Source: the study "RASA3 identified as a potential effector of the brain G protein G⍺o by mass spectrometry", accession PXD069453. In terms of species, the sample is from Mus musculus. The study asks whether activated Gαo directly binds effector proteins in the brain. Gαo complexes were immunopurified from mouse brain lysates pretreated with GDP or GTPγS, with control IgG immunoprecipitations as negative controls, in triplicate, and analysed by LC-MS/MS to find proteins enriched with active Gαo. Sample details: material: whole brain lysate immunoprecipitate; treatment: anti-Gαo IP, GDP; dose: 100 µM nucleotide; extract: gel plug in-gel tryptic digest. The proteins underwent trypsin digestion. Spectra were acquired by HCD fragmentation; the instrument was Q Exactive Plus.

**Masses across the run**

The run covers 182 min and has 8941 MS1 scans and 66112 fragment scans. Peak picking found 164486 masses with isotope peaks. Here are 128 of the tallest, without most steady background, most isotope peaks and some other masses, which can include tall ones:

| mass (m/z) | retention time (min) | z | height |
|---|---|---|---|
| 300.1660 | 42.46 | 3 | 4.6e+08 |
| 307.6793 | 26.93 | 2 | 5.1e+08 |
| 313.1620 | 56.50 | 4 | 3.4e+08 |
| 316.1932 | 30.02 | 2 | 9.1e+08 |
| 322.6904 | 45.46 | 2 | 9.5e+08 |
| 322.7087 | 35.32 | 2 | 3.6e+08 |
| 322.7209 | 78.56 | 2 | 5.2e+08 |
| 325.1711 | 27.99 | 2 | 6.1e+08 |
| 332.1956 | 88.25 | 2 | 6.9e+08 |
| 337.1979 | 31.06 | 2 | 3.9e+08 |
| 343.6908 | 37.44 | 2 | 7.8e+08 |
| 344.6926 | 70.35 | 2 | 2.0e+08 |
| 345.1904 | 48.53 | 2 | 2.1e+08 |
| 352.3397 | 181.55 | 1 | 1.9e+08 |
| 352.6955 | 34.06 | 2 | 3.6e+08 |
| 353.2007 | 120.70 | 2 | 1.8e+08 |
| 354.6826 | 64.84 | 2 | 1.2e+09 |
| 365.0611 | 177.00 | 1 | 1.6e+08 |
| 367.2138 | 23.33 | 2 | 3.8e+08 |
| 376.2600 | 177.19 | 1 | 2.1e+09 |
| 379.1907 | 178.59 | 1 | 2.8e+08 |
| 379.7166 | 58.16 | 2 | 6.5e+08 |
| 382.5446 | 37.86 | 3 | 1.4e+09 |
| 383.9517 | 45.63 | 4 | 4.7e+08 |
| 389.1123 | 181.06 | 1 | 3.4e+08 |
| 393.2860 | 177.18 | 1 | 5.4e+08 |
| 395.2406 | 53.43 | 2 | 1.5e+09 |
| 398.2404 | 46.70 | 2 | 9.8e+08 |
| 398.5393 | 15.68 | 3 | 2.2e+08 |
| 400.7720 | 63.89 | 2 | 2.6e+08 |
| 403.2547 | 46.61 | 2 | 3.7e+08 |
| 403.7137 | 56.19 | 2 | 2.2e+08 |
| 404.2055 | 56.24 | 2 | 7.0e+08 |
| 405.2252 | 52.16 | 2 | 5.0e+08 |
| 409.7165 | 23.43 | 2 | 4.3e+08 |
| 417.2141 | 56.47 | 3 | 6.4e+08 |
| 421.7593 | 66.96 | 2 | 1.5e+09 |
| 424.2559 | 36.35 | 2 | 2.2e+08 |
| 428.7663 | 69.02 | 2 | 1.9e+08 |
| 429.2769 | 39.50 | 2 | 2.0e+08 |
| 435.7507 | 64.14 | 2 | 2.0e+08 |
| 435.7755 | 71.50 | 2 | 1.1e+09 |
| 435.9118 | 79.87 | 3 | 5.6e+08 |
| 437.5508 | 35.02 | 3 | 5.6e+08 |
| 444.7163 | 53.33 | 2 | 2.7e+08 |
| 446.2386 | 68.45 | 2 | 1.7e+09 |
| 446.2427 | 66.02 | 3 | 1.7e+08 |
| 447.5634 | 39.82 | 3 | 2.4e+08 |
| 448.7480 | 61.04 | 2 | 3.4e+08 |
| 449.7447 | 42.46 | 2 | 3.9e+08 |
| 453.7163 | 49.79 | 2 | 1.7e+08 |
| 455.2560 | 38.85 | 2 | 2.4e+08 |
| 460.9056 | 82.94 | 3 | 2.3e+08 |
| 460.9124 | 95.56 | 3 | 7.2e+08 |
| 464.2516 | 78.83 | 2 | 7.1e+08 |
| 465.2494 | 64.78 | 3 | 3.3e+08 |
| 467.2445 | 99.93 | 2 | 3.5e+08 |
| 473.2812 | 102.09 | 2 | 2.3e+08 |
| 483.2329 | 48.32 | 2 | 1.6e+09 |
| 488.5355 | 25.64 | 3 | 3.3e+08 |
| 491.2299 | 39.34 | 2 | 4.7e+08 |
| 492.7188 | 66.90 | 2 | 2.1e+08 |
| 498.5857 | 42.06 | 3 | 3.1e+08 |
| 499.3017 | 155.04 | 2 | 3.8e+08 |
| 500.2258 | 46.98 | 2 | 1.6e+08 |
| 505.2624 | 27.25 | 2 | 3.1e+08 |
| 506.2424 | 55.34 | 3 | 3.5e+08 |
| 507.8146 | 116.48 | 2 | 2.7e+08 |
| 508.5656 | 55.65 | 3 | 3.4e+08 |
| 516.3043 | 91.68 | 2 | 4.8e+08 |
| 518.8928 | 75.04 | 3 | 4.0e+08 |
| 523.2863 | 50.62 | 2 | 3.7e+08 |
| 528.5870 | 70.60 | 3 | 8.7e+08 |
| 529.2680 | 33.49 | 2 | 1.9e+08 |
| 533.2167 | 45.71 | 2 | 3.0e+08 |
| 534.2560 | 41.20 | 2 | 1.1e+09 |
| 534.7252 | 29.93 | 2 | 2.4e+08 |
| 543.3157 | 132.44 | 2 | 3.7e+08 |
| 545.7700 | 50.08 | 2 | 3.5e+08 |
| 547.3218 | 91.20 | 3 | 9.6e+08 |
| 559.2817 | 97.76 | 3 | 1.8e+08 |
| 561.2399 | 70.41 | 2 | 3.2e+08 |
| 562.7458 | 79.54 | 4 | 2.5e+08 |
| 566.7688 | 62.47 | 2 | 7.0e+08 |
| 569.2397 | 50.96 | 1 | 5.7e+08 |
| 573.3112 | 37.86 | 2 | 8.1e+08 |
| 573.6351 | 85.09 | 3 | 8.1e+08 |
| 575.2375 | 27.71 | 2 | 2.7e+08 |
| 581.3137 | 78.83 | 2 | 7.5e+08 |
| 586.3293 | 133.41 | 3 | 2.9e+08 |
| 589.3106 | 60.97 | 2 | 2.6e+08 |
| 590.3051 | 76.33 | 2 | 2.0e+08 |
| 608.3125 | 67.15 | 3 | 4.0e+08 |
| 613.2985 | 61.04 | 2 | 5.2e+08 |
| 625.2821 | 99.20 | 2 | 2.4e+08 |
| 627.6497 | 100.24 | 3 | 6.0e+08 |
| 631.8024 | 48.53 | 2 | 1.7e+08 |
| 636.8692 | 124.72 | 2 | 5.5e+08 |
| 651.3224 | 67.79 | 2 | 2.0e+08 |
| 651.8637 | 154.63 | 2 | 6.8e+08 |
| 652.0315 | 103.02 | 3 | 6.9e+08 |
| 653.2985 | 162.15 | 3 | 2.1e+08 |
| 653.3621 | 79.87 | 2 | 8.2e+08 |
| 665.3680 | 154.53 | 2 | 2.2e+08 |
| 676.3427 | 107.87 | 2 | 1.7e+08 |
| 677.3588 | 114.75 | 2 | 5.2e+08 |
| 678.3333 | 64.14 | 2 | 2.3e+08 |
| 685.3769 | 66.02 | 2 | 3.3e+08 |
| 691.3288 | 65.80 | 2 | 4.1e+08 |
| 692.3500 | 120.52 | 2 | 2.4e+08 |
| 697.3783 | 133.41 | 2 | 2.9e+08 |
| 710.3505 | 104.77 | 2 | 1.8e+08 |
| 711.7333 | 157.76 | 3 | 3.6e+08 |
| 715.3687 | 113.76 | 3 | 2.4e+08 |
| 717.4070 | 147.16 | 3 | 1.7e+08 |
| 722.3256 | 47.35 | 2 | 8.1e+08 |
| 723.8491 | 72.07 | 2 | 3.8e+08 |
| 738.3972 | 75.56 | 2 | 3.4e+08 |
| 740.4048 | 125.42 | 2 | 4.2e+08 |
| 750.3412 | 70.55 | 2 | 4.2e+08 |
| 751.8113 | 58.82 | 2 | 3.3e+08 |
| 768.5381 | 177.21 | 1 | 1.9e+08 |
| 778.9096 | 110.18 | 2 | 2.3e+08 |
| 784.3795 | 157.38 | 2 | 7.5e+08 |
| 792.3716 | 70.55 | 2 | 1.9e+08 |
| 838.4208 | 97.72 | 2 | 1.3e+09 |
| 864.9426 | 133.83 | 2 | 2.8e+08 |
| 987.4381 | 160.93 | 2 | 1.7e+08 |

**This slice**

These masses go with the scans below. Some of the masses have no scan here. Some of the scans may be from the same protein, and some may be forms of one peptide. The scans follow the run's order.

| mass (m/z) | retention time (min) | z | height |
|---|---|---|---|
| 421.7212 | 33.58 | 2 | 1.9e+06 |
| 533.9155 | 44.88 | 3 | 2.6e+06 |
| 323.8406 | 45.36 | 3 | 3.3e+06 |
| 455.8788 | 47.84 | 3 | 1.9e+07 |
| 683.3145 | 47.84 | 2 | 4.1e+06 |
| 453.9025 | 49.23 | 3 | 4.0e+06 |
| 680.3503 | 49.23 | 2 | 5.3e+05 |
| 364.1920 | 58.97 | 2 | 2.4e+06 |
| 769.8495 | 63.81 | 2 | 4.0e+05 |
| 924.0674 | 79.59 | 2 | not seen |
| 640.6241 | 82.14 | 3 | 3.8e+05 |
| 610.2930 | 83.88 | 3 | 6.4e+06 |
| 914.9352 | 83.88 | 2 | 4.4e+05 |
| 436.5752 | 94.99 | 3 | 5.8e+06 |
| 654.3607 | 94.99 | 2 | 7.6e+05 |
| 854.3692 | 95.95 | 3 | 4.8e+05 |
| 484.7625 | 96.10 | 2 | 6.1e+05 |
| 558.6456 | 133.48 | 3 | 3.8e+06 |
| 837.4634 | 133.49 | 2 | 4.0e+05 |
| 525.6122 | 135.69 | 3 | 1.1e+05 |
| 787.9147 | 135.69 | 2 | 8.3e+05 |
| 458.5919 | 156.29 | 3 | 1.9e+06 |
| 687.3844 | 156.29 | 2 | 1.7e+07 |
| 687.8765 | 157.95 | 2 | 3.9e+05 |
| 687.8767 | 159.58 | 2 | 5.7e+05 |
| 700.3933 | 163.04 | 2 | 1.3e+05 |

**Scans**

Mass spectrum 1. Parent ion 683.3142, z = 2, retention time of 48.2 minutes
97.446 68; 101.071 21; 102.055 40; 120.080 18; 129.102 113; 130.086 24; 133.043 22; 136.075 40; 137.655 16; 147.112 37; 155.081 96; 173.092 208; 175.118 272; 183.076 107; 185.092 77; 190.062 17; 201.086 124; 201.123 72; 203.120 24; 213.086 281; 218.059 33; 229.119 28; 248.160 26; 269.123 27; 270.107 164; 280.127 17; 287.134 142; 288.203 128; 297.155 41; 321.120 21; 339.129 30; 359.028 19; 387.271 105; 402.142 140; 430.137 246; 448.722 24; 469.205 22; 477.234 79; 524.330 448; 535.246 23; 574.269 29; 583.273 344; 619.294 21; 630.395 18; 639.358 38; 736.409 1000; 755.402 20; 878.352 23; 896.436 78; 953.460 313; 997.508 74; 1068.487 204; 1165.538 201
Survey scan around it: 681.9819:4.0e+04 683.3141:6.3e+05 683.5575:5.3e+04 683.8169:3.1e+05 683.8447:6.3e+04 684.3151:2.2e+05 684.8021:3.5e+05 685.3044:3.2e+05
Peptide: EAPDGC(+57.02)PDHVLR
Reliability: firm
Protein: Neurochondrin (Ncdn, Q9Z0E0)
Ions assigned: 175.118 = y1, 288.203 = y2, 387.271 = y3, 524.330 = y4, 639.358 = y5, 736.409 = y6, 896.436 = y7, 448.722 = y7²⁺, 953.460 = y8, 477.234 = y8²⁺, 1068.487 = y9, 1165.538 = y10, 583.273 = y10²⁺, 201.086 = b2, 574.269 = y10-H2O²⁺, 183.076 = b2-H2O, 280.127 = b3-H2O, 102.055 = a1, 173.092 = a2, 185.092 = internal PD-CO, 190.062 = internal GC(+57.02)-CO, 213.086 = internal PD, 218.059 = internal GC(+57.02), 270.107 = internal PDG, 430.137 = internal PDGC(+57.02), 133.043 = imm(C(cam))

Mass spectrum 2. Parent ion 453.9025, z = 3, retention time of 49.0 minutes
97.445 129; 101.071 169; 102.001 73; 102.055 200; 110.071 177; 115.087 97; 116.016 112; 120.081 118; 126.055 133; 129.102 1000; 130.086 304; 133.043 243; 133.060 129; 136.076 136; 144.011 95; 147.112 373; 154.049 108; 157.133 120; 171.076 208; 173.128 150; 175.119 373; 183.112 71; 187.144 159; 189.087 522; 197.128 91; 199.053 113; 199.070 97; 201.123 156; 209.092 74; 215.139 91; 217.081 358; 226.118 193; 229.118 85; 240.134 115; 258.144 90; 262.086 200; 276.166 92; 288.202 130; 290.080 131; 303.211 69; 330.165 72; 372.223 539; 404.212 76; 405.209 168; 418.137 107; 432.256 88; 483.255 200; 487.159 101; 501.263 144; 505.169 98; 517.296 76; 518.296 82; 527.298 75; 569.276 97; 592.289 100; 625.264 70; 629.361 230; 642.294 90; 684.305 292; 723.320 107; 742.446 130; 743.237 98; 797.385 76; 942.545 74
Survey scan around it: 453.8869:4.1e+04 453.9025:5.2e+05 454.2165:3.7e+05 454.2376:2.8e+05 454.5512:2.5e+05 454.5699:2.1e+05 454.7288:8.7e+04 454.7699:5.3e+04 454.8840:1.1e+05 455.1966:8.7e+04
Peptide: C(+57.02)EQSLLKEPQK
Reliability: firm
Protein: Neurochondrin (Ncdn, Q9Z0E0)
Ions assigned: 147.112 = y1, 372.223 = y3, 501.263 = y4, 629.361 = y5, 742.446 = y6, 290.080 = b2, 418.137 = b3, 505.169 = b4, 129.102 = y1-H2O, 130.086 = y1-NH3, 258.144 = y2-NH3, 483.255 = y4-H2O, 527.298 = y9-NH3²⁺, 487.159 = b4-H2O, 133.043 = a1, 262.086 = a2, 101.071 = imm(Q), 102.055 = imm(E)

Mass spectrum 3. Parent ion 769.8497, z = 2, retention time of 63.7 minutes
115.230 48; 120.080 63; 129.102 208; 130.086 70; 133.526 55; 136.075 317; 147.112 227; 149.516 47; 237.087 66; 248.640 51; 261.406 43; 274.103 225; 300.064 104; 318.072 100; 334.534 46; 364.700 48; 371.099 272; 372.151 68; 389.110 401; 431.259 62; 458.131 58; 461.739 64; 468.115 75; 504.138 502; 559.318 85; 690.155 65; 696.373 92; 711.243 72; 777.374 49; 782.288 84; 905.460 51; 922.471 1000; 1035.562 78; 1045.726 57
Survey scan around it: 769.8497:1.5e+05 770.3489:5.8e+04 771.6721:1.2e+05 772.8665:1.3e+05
Peptide: C(+39.99)SSADLPEHQGNLK
Reliability: fair
Protein: Disabled homolog 2-interacting protein (Dab2ip, Q3UHC7), if the peptide is right
Ions assigned: 147.112 = y1, 431.259 = y4, 559.318 = y5, 696.373 = y6, 922.471 = y8, 461.739 = y8²⁺, 1035.562 = y9, 318.072 = b3, 389.110 = b4, 504.138 = b5, 129.102 = y1-H2O, 130.086 = y1-NH3, 300.064 = b3-H2O, 371.099 = b4-H2O, 274.103 = internal SAD

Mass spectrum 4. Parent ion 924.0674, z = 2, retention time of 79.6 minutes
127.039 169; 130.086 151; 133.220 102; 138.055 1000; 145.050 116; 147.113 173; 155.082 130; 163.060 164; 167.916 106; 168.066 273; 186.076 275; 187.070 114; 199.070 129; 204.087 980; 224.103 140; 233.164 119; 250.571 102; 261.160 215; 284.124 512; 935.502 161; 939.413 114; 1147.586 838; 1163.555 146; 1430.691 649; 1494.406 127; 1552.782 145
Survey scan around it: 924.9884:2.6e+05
Peptide: no peptide assigned

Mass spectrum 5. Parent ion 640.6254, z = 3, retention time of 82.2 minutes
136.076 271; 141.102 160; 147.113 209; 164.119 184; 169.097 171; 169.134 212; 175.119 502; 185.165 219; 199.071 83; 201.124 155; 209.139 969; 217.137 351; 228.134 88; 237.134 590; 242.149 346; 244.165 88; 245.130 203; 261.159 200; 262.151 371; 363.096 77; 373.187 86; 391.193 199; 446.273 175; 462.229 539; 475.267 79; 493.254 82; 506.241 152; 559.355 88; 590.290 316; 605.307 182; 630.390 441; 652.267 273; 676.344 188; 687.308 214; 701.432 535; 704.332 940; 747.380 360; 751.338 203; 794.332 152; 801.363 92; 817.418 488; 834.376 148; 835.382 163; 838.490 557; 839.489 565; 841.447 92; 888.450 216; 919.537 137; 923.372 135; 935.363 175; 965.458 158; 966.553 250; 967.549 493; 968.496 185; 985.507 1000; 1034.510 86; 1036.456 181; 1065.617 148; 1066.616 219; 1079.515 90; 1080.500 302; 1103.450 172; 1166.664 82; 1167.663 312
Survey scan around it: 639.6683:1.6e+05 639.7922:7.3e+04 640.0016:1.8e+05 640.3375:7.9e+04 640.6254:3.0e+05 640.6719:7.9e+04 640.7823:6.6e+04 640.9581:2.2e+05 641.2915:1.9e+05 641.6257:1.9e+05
Peptide: AGIMASDC(+57.02)EPALNQAESR
Reliability: firm
Protein: Neurochondrin (Ncdn, Q9Z0E0)
Ions assigned: 175.119 = y1, 262.151 = y2, 391.193 = y3, 462.229 = y4, 590.290 = y5, 704.332 = y6, 817.418 = y7, 888.450 = y8, 985.507 = y9, 493.254 = y9²⁺, 242.149 = b3, 373.187 = b4, 935.363 = b9, 1103.450 = b11, 687.308 = y6-NH3, 363.096 = internal SDC(+57.02)
Apparently also in the isolation window: HVEDGNVTVQHAALSALR, 3+, precursor 639.67. Ions: 237.134 = b2, 446.273 = y4, 559.355 = y5, 630.390 = y6, 652.267 = b6, 701.432 = y7, 751.338 = b7, 838.490 = y8, 966.553 = y9, 1065.617 = y10, 1079.515 = b10, 1166.664 = y11

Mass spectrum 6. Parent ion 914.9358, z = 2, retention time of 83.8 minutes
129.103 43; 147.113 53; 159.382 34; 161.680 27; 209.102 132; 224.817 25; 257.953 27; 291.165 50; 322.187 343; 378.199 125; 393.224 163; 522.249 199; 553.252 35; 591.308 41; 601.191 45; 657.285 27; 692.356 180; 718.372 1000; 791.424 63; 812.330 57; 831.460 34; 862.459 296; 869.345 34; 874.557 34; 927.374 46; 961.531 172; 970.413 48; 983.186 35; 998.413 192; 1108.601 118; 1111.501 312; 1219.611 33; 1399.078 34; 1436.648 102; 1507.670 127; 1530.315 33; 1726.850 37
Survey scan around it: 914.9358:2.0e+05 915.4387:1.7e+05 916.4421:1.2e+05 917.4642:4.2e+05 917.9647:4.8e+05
Peptide: LAHAC(+57.02)GSDWIPVGSSGSK
Reliability: firm
Protein: Neurochondrin (Ncdn, Q9Z0E0)
Ions assigned: 147.113 = y1, 291.165 = y3, 378.199 = y4, 522.249 = y6, 718.372 = y8, 831.460 = y9, 1219.611 = y12, 1436.648 = y14, 1507.670 = y15, 322.187 = b3, 393.224 = b4, 553.252 = b5, 812.330 = b8, 998.413 = b9, 1111.501 = b10, 129.103 = y1-H2O, 970.413 = a9, 209.102 = internal AH

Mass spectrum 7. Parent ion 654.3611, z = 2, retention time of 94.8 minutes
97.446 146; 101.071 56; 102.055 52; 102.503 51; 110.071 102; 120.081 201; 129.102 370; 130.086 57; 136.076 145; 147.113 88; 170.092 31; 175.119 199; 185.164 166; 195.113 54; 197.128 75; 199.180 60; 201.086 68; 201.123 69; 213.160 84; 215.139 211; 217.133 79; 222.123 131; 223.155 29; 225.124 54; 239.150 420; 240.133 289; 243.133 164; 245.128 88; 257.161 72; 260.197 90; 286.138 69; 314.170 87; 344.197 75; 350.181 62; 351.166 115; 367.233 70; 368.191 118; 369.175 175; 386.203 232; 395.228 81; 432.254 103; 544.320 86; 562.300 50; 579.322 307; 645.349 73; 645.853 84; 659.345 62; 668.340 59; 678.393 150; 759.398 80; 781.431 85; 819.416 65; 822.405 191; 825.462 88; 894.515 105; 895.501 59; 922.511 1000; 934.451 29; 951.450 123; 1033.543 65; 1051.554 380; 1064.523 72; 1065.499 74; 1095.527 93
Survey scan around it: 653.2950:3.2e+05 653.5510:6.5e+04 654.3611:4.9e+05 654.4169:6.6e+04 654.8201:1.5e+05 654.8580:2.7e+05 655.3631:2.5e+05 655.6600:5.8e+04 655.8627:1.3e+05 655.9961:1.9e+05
Peptide: QKEPFVFASVR
Reliability: firm
Protein: Neurochondrin (Ncdn, Q9Z0E0)
Ions assigned: 175.119 = y1, 432.254 = y4, 579.322 = y5, 678.393 = y6, 825.462 = y7, 922.511 = y8, 1051.554 = y9, 257.161 = b2, 386.203 = b3, 344.197 = y3-NH3, 562.300 = y5-NH3, 1033.543 = y9-H2O, 239.150 = b2-H2O, 240.133 = b2-NH3, 368.191 = b3-H2O, 369.175 = b3-NH3, 101.071 = a1, 645.349 = p-H2O²⁺, 217.133 = internal PF-CO, 245.128 = internal PF, 102.055 = imm(E), 120.081 = imm(F), 645.853 = p-H2O²⁺ 13C

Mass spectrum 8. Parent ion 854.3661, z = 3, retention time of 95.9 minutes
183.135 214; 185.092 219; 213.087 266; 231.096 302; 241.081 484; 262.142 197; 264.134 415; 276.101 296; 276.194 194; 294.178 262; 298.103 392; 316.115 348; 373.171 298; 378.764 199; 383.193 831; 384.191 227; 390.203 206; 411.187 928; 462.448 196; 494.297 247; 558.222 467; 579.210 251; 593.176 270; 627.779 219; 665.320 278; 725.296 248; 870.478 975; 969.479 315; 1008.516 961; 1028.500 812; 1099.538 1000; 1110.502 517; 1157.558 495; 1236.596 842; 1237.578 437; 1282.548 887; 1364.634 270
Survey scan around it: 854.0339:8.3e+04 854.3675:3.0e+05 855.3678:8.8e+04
Peptide: EEGLM(+15.99)QSC(+57.02)NQMHASYLFQQDK selected as M+1
Reliability: tentative
Could also be: EEGLM(+15.99)QSC(+57.02)N(+0.98)QMHASYLFQQDK - speculative
Either deamidation, or the instrument picked a heavier isotope.
Protein: Glutamate decarboxylase 2 (Gad2, P48320), if the peptide is right
Ions assigned for the first candidate: 262.142 = y2, 390.203 = y3, 665.320 = y5, 1028.500 = y8, 1099.538 = y9, 1236.596 = y10, 316.115 = b3, 373.171 = y3-NH3, 241.081 = b2-H2O, 298.103 = b3-H2O, 411.187 = b4-H2O, 558.222 = b5-H2O, 231.096 = a2, 276.101 = internal M(+15.99)Q

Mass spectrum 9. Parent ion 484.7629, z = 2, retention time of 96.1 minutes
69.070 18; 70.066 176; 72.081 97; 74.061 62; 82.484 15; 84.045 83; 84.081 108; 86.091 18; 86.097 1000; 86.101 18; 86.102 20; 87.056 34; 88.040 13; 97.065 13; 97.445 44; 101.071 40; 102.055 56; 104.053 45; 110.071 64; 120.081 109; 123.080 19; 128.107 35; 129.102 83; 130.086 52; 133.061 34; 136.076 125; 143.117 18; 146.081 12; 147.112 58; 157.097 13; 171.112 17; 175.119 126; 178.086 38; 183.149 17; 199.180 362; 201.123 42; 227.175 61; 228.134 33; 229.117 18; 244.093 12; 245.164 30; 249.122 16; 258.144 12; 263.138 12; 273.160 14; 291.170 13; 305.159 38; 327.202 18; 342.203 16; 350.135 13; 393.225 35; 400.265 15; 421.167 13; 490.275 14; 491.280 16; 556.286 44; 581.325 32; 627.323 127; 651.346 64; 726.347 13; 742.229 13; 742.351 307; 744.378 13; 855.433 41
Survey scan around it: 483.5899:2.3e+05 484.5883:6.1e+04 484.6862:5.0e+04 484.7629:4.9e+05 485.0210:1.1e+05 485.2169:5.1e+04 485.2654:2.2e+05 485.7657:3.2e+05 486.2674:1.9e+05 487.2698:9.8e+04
Peptide: LIDAYAFR
Reliability: firm
Protein: Phosphorylase b kinase gamma catalytic chain, skeletal muscle/heart isoform (Phkg1, P07934)
Ions assigned: 175.119 = y1, 393.225 = y3, 556.286 = y4, 627.323 = y5, 742.351 = y6, 855.433 = y7, 227.175 = b2, 342.203 = b3, 305.159 = y2-NH3, 199.180 = a2, 201.123 = internal ID-CO, 229.117 = internal ID, 350.135 = internal DAY, 86.097 = imm(L/I), 88.040 = imm(D), 120.081 = imm(F), 136.076 = imm(Y)

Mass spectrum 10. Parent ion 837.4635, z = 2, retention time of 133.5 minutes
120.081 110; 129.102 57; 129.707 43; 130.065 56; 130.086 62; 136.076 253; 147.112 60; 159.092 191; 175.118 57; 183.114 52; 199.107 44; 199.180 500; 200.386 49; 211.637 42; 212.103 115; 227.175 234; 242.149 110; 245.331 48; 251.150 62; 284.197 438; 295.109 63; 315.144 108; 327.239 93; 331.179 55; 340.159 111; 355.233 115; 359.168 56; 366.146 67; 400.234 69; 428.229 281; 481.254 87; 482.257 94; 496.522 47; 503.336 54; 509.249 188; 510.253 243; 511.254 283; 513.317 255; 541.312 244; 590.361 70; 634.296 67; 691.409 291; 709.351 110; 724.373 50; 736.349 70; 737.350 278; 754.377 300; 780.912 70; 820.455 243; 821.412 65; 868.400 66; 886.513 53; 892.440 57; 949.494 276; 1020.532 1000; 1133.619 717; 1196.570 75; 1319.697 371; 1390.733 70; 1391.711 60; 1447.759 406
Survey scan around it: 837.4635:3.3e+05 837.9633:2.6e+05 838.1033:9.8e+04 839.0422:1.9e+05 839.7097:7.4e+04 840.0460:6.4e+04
Peptide: ILGAWLAEETSSLRK
Reliability: firm
Protein: Neurochondrin (Ncdn, Q9Z0E0)
Ions assigned: 147.112 = y1, 503.336 = y4, 590.361 = y5, 691.409 = y6, 820.455 = y7, 949.494 = y8, 1020.532 = y9, 1133.619 = y10, 1319.697 = y11, 1390.733 = y12, 1447.759 = y13, 724.373 = y13²⁺, 780.912 = y14²⁺, 227.175 = b2, 284.197 = b3, 355.233 = b4, 541.312 = b5, 129.102 = y1-H2O, 130.086 = y1-NH3, 199.180 = a2, 327.239 = a4, 513.317 = a5, 242.149 = internal LGA, 315.144 = internal GAW, 428.229 = internal LGAW, 159.092 = imm(W)

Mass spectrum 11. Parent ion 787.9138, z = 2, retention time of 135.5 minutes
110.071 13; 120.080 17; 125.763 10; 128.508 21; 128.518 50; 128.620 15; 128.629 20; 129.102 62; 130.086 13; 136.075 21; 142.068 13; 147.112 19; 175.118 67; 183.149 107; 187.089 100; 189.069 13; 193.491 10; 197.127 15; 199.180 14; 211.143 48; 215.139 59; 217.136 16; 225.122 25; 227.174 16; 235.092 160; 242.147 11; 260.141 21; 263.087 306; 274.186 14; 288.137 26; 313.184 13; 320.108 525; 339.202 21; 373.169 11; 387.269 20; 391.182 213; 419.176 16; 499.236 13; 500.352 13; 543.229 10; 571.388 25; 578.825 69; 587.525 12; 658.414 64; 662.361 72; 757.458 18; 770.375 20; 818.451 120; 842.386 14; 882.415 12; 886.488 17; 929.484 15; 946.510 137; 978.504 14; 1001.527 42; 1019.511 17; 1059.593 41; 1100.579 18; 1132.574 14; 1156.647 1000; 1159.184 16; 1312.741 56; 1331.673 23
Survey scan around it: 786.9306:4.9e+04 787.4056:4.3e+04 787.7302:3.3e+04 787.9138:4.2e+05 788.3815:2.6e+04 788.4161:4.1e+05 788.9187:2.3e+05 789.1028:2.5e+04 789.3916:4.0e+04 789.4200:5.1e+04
Peptide: MMGVPLQC(+57.02)SALLVR
Reliability: firm
Protein: Glutamate decarboxylase 2 (Gad2, P48320)
Ions assigned: 175.118 = y1, 274.186 = y2, 387.269 = y3, 500.352 = y4, 571.388 = y5, 818.451 = y7, 946.510 = y8, 1059.593 = y9, 1156.647 = y10, 578.825 = y10²⁺, 1312.741 = y12, 263.087 = b2, 320.108 = b3, 419.176 = b4, 929.484 = y8-NH3, 235.092 = a2, 391.182 = a4, 183.149 = internal PL-CO, 189.069 = internal MG, 197.127 = internal VP, 199.180 = internal LL-CO, 211.143 = internal PL, 227.174 = internal LL, 242.147 = internal LQ, 288.137 = internal MGV, 339.202 = internal PLQ

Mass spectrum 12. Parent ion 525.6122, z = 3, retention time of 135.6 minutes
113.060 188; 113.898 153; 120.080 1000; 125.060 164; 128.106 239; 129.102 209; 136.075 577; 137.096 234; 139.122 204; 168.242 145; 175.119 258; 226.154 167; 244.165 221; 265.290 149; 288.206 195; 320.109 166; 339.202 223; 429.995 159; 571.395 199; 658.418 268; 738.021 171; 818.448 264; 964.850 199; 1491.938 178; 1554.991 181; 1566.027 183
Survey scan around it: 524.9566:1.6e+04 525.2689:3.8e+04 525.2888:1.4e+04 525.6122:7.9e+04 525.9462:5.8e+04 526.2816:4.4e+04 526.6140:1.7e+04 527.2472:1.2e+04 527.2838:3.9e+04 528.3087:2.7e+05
The same neutral mass as scan 11, at another charge and at about the same time. Recurring here: scan 11's b3, y1, y5 and y7.
Peptide: MMGVPLQC(+57.02)SALLVR
Reliability: good
Protein: Glutamate decarboxylase 2 (Gad2, P48320)
Ions assigned: 175.119 = y1, 571.395 = y5, 658.418 = y6, 818.448 = y7, 320.109 = b3

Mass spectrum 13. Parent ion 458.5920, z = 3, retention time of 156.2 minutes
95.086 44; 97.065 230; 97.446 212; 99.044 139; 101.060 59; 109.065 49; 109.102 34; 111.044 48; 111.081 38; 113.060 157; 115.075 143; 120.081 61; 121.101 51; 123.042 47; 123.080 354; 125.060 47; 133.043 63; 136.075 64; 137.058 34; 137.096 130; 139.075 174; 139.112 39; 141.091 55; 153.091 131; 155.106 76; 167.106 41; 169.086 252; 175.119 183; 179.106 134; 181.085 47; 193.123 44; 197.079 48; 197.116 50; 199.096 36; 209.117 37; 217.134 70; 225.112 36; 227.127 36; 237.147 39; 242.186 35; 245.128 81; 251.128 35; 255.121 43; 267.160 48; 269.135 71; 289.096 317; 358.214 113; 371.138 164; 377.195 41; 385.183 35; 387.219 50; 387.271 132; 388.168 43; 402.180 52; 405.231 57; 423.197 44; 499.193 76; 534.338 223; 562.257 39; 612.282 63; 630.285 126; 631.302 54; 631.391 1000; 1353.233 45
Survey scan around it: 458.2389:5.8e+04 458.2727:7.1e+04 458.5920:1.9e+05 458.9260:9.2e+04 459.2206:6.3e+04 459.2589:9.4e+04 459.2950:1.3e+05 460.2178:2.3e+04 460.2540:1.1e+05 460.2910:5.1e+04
Peptide: EVC(+57.02)QLLPFLVR
Reliability: firm
Protein: Neurochondrin (Ncdn, Q9Z0E0)
Ions assigned: 175.119 = y1, 387.271 = y3, 534.338 = y4, 631.391 = y5, 630.285 = b5, 371.138 = b3-H2O, 499.193 = b4-H2O, 612.282 = b5-H2O, 358.214 = internal LPF, 402.180 = internal C(+57.02)QL, 120.081 = imm(F), 133.043 = imm(C(cam))

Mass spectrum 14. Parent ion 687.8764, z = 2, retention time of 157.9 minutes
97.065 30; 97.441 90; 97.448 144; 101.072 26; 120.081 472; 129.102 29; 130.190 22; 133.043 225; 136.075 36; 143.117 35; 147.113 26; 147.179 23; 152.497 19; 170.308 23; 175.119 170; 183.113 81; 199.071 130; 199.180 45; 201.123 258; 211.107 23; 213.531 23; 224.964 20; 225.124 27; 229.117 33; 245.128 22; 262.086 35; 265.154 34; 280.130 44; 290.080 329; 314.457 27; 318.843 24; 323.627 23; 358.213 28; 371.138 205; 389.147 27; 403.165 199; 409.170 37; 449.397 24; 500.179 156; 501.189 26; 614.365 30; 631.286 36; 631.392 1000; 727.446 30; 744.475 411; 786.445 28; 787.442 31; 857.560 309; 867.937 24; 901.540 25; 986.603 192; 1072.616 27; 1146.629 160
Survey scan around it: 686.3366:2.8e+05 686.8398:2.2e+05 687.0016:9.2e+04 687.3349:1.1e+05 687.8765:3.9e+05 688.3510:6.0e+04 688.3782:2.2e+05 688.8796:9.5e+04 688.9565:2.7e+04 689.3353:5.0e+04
Peptide: EVC(+57.02)Q(+0.98)LLPFLVR
Reliability: firm
Protein: Neurochondrin (Ncdn, Q9Z0E0)
Ions assigned: 175.119 = y1, 631.392 = y5, 744.475 = y6, 857.560 = y7, 986.603 = y8, 1146.629 = y9, 229.117 = b2, 389.147 = b3, 614.365 = y5-NH3, 727.446 = y6-NH3, 211.107 = b2-H2O, 371.138 = b3-H2O, 500.179 = b4-H2O, 201.123 = a2, 245.128 = internal PF, 262.086 = internal C(+57.02)Q(+0.98)-CO, 290.080 = internal C(+57.02)Q(+0.98), 358.213 = internal LPF, 403.165 = internal C(+57.02)Q(+0.98)L, 120.081 = imm(F), 133.043 = imm(C(cam))

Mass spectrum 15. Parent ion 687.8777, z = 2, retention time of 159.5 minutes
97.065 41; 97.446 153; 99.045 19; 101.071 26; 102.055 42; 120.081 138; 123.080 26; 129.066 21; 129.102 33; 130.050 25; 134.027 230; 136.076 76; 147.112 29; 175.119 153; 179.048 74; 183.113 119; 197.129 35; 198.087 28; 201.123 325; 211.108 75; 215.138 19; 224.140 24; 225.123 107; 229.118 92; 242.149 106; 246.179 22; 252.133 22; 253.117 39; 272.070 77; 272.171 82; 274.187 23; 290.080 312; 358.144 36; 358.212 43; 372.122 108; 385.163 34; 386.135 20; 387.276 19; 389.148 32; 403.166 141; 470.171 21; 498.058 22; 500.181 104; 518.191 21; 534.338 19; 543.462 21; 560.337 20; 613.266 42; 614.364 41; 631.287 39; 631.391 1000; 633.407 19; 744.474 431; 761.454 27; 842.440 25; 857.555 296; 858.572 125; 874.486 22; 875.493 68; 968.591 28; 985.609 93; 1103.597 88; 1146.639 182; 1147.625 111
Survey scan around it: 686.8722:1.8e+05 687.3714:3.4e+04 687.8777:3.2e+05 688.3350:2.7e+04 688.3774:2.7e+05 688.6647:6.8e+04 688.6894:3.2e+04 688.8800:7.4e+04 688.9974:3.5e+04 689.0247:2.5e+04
The same precursor as scan 14, but 2 min later. Shared peaks include that scan's b2, b3, y1, y5, y6, y7 and y9.
Peptide: EVC(+57.02)Q(+0.98)LLPFLVR
Reliability: firm
Protein: Neurochondrin (Ncdn, Q9Z0E0)
Ions assigned: 175.119 = y1, 274.187 = y2, 387.276 = y3, 534.338 = y4, 631.391 = y5, 744.474 = y6, 857.555 = y7, 1146.639 = y9, 229.118 = b2, 389.148 = b3, 518.191 = b4, 614.364 = y5-NH3, 211.108 = b2-H2O, 500.181 = b4-H2O, 613.266 = b5-H2O, 102.055 = a1, 201.123 = a2, 290.080 = internal C(+57.02)Q(+0.98), 358.212 = internal LPF, 403.166 = internal C(+57.02)Q(+0.98)L, 120.081 = imm(F)

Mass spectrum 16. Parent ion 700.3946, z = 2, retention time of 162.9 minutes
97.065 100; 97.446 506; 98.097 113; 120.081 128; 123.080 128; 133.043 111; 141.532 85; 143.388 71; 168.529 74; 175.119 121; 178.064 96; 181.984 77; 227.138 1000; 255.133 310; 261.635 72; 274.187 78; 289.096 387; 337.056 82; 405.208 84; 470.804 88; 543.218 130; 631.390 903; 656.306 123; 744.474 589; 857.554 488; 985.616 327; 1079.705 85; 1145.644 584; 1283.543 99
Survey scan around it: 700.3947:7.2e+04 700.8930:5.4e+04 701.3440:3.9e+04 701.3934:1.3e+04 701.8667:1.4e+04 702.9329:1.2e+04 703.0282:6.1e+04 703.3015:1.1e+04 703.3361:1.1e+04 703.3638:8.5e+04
Compared with scan 13, this peptide measures about 26.02 Da heavier. Shared peaks include scan 13's y1 and y5. Moved by the same mass: that scan's b5 to 656.306.
Peptide: (+26.02)-EVC(+57.02)QLLPFLVR
Reliability: good
Protein: Neurochondrin (Ncdn, Q9Z0E0)
Ions assigned: 175.119 = y1, 274.187 = y2, 631.390 = y5, 744.474 = y6, 857.554 = y7, 985.616 = y8, 1145.644 = y9, 255.133 = b2, 543.218 = b4, 656.306 = b5, 227.138 = a2, 289.096 = internal C(+57.02)Q, 120.081 = imm(F), 133.043 = imm(C(cam))

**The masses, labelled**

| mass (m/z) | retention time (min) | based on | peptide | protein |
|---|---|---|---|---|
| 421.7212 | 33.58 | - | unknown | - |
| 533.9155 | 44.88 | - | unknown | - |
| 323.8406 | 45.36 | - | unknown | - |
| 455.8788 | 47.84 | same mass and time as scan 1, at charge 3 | EAPDGC(+57.02)PDHVLR | Ncdn |
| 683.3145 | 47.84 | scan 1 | EAPDGC(+57.02)PDHVLR | Ncdn |
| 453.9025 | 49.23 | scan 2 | C(+57.02)EQSLLKEPQK | Ncdn |
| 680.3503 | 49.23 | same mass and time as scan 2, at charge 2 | C(+57.02)EQSLLKEPQK | Ncdn |
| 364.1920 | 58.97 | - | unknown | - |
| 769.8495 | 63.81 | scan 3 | C(+39.99)SSADLPEHQGNLK (uncertain) | Dab2ip, if the peptide is right |
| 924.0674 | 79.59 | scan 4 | unknown | - |
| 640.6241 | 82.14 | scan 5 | AGIMASDC(+57.02)EPALNQAESR | Ncdn |
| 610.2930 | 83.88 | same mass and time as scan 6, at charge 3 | LAHAC(+57.02)GSDWIPVGSSGSK | Ncdn |
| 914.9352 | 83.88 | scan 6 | LAHAC(+57.02)GSDWIPVGSSGSK | Ncdn |
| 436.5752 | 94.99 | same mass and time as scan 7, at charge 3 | QKEPFVFASVR | Ncdn |
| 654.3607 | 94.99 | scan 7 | QKEPFVFASVR | Ncdn |
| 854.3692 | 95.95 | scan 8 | EEGLM(+15.99)QSC(+57.02)NQMHASYLFQQDK selected as M+1 (uncertain) | Gad2, if the peptide is right |
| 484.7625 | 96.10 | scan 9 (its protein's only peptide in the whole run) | LIDAYAFR | Phkg1 (rests on one peptide) |
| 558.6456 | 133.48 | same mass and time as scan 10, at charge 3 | ILGAWLAEETSSLRK | Ncdn |
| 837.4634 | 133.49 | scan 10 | ILGAWLAEETSSLRK | Ncdn |
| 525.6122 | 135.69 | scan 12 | MMGVPLQC(+57.02)SALLVR | Gad2 |
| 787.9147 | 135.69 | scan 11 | MMGVPLQC(+57.02)SALLVR | Gad2 |
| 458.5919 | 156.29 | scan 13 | EVC(+57.02)QLLPFLVR | Ncdn |
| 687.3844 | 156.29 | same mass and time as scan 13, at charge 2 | EVC(+57.02)QLLPFLVR | Ncdn |
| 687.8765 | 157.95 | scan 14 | EVC(+57.02)Q(+0.98)LLPFLVR | Ncdn |
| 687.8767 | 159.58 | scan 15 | EVC(+57.02)Q(+0.98)LLPFLVR | Ncdn |
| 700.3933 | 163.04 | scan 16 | (+26.02)-EVC(+57.02)QLLPFLVR | Ncdn |

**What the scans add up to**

- Scans 1, 2, 5, 6, 7, 10, 13, 14, 15 and 16: 7 peptides of Neurochondrin (Ncdn, Q9Z0E0). These scans cover residues 15-32, 93-104, 288-305, 351-361 and 387-423 of its 729 residues.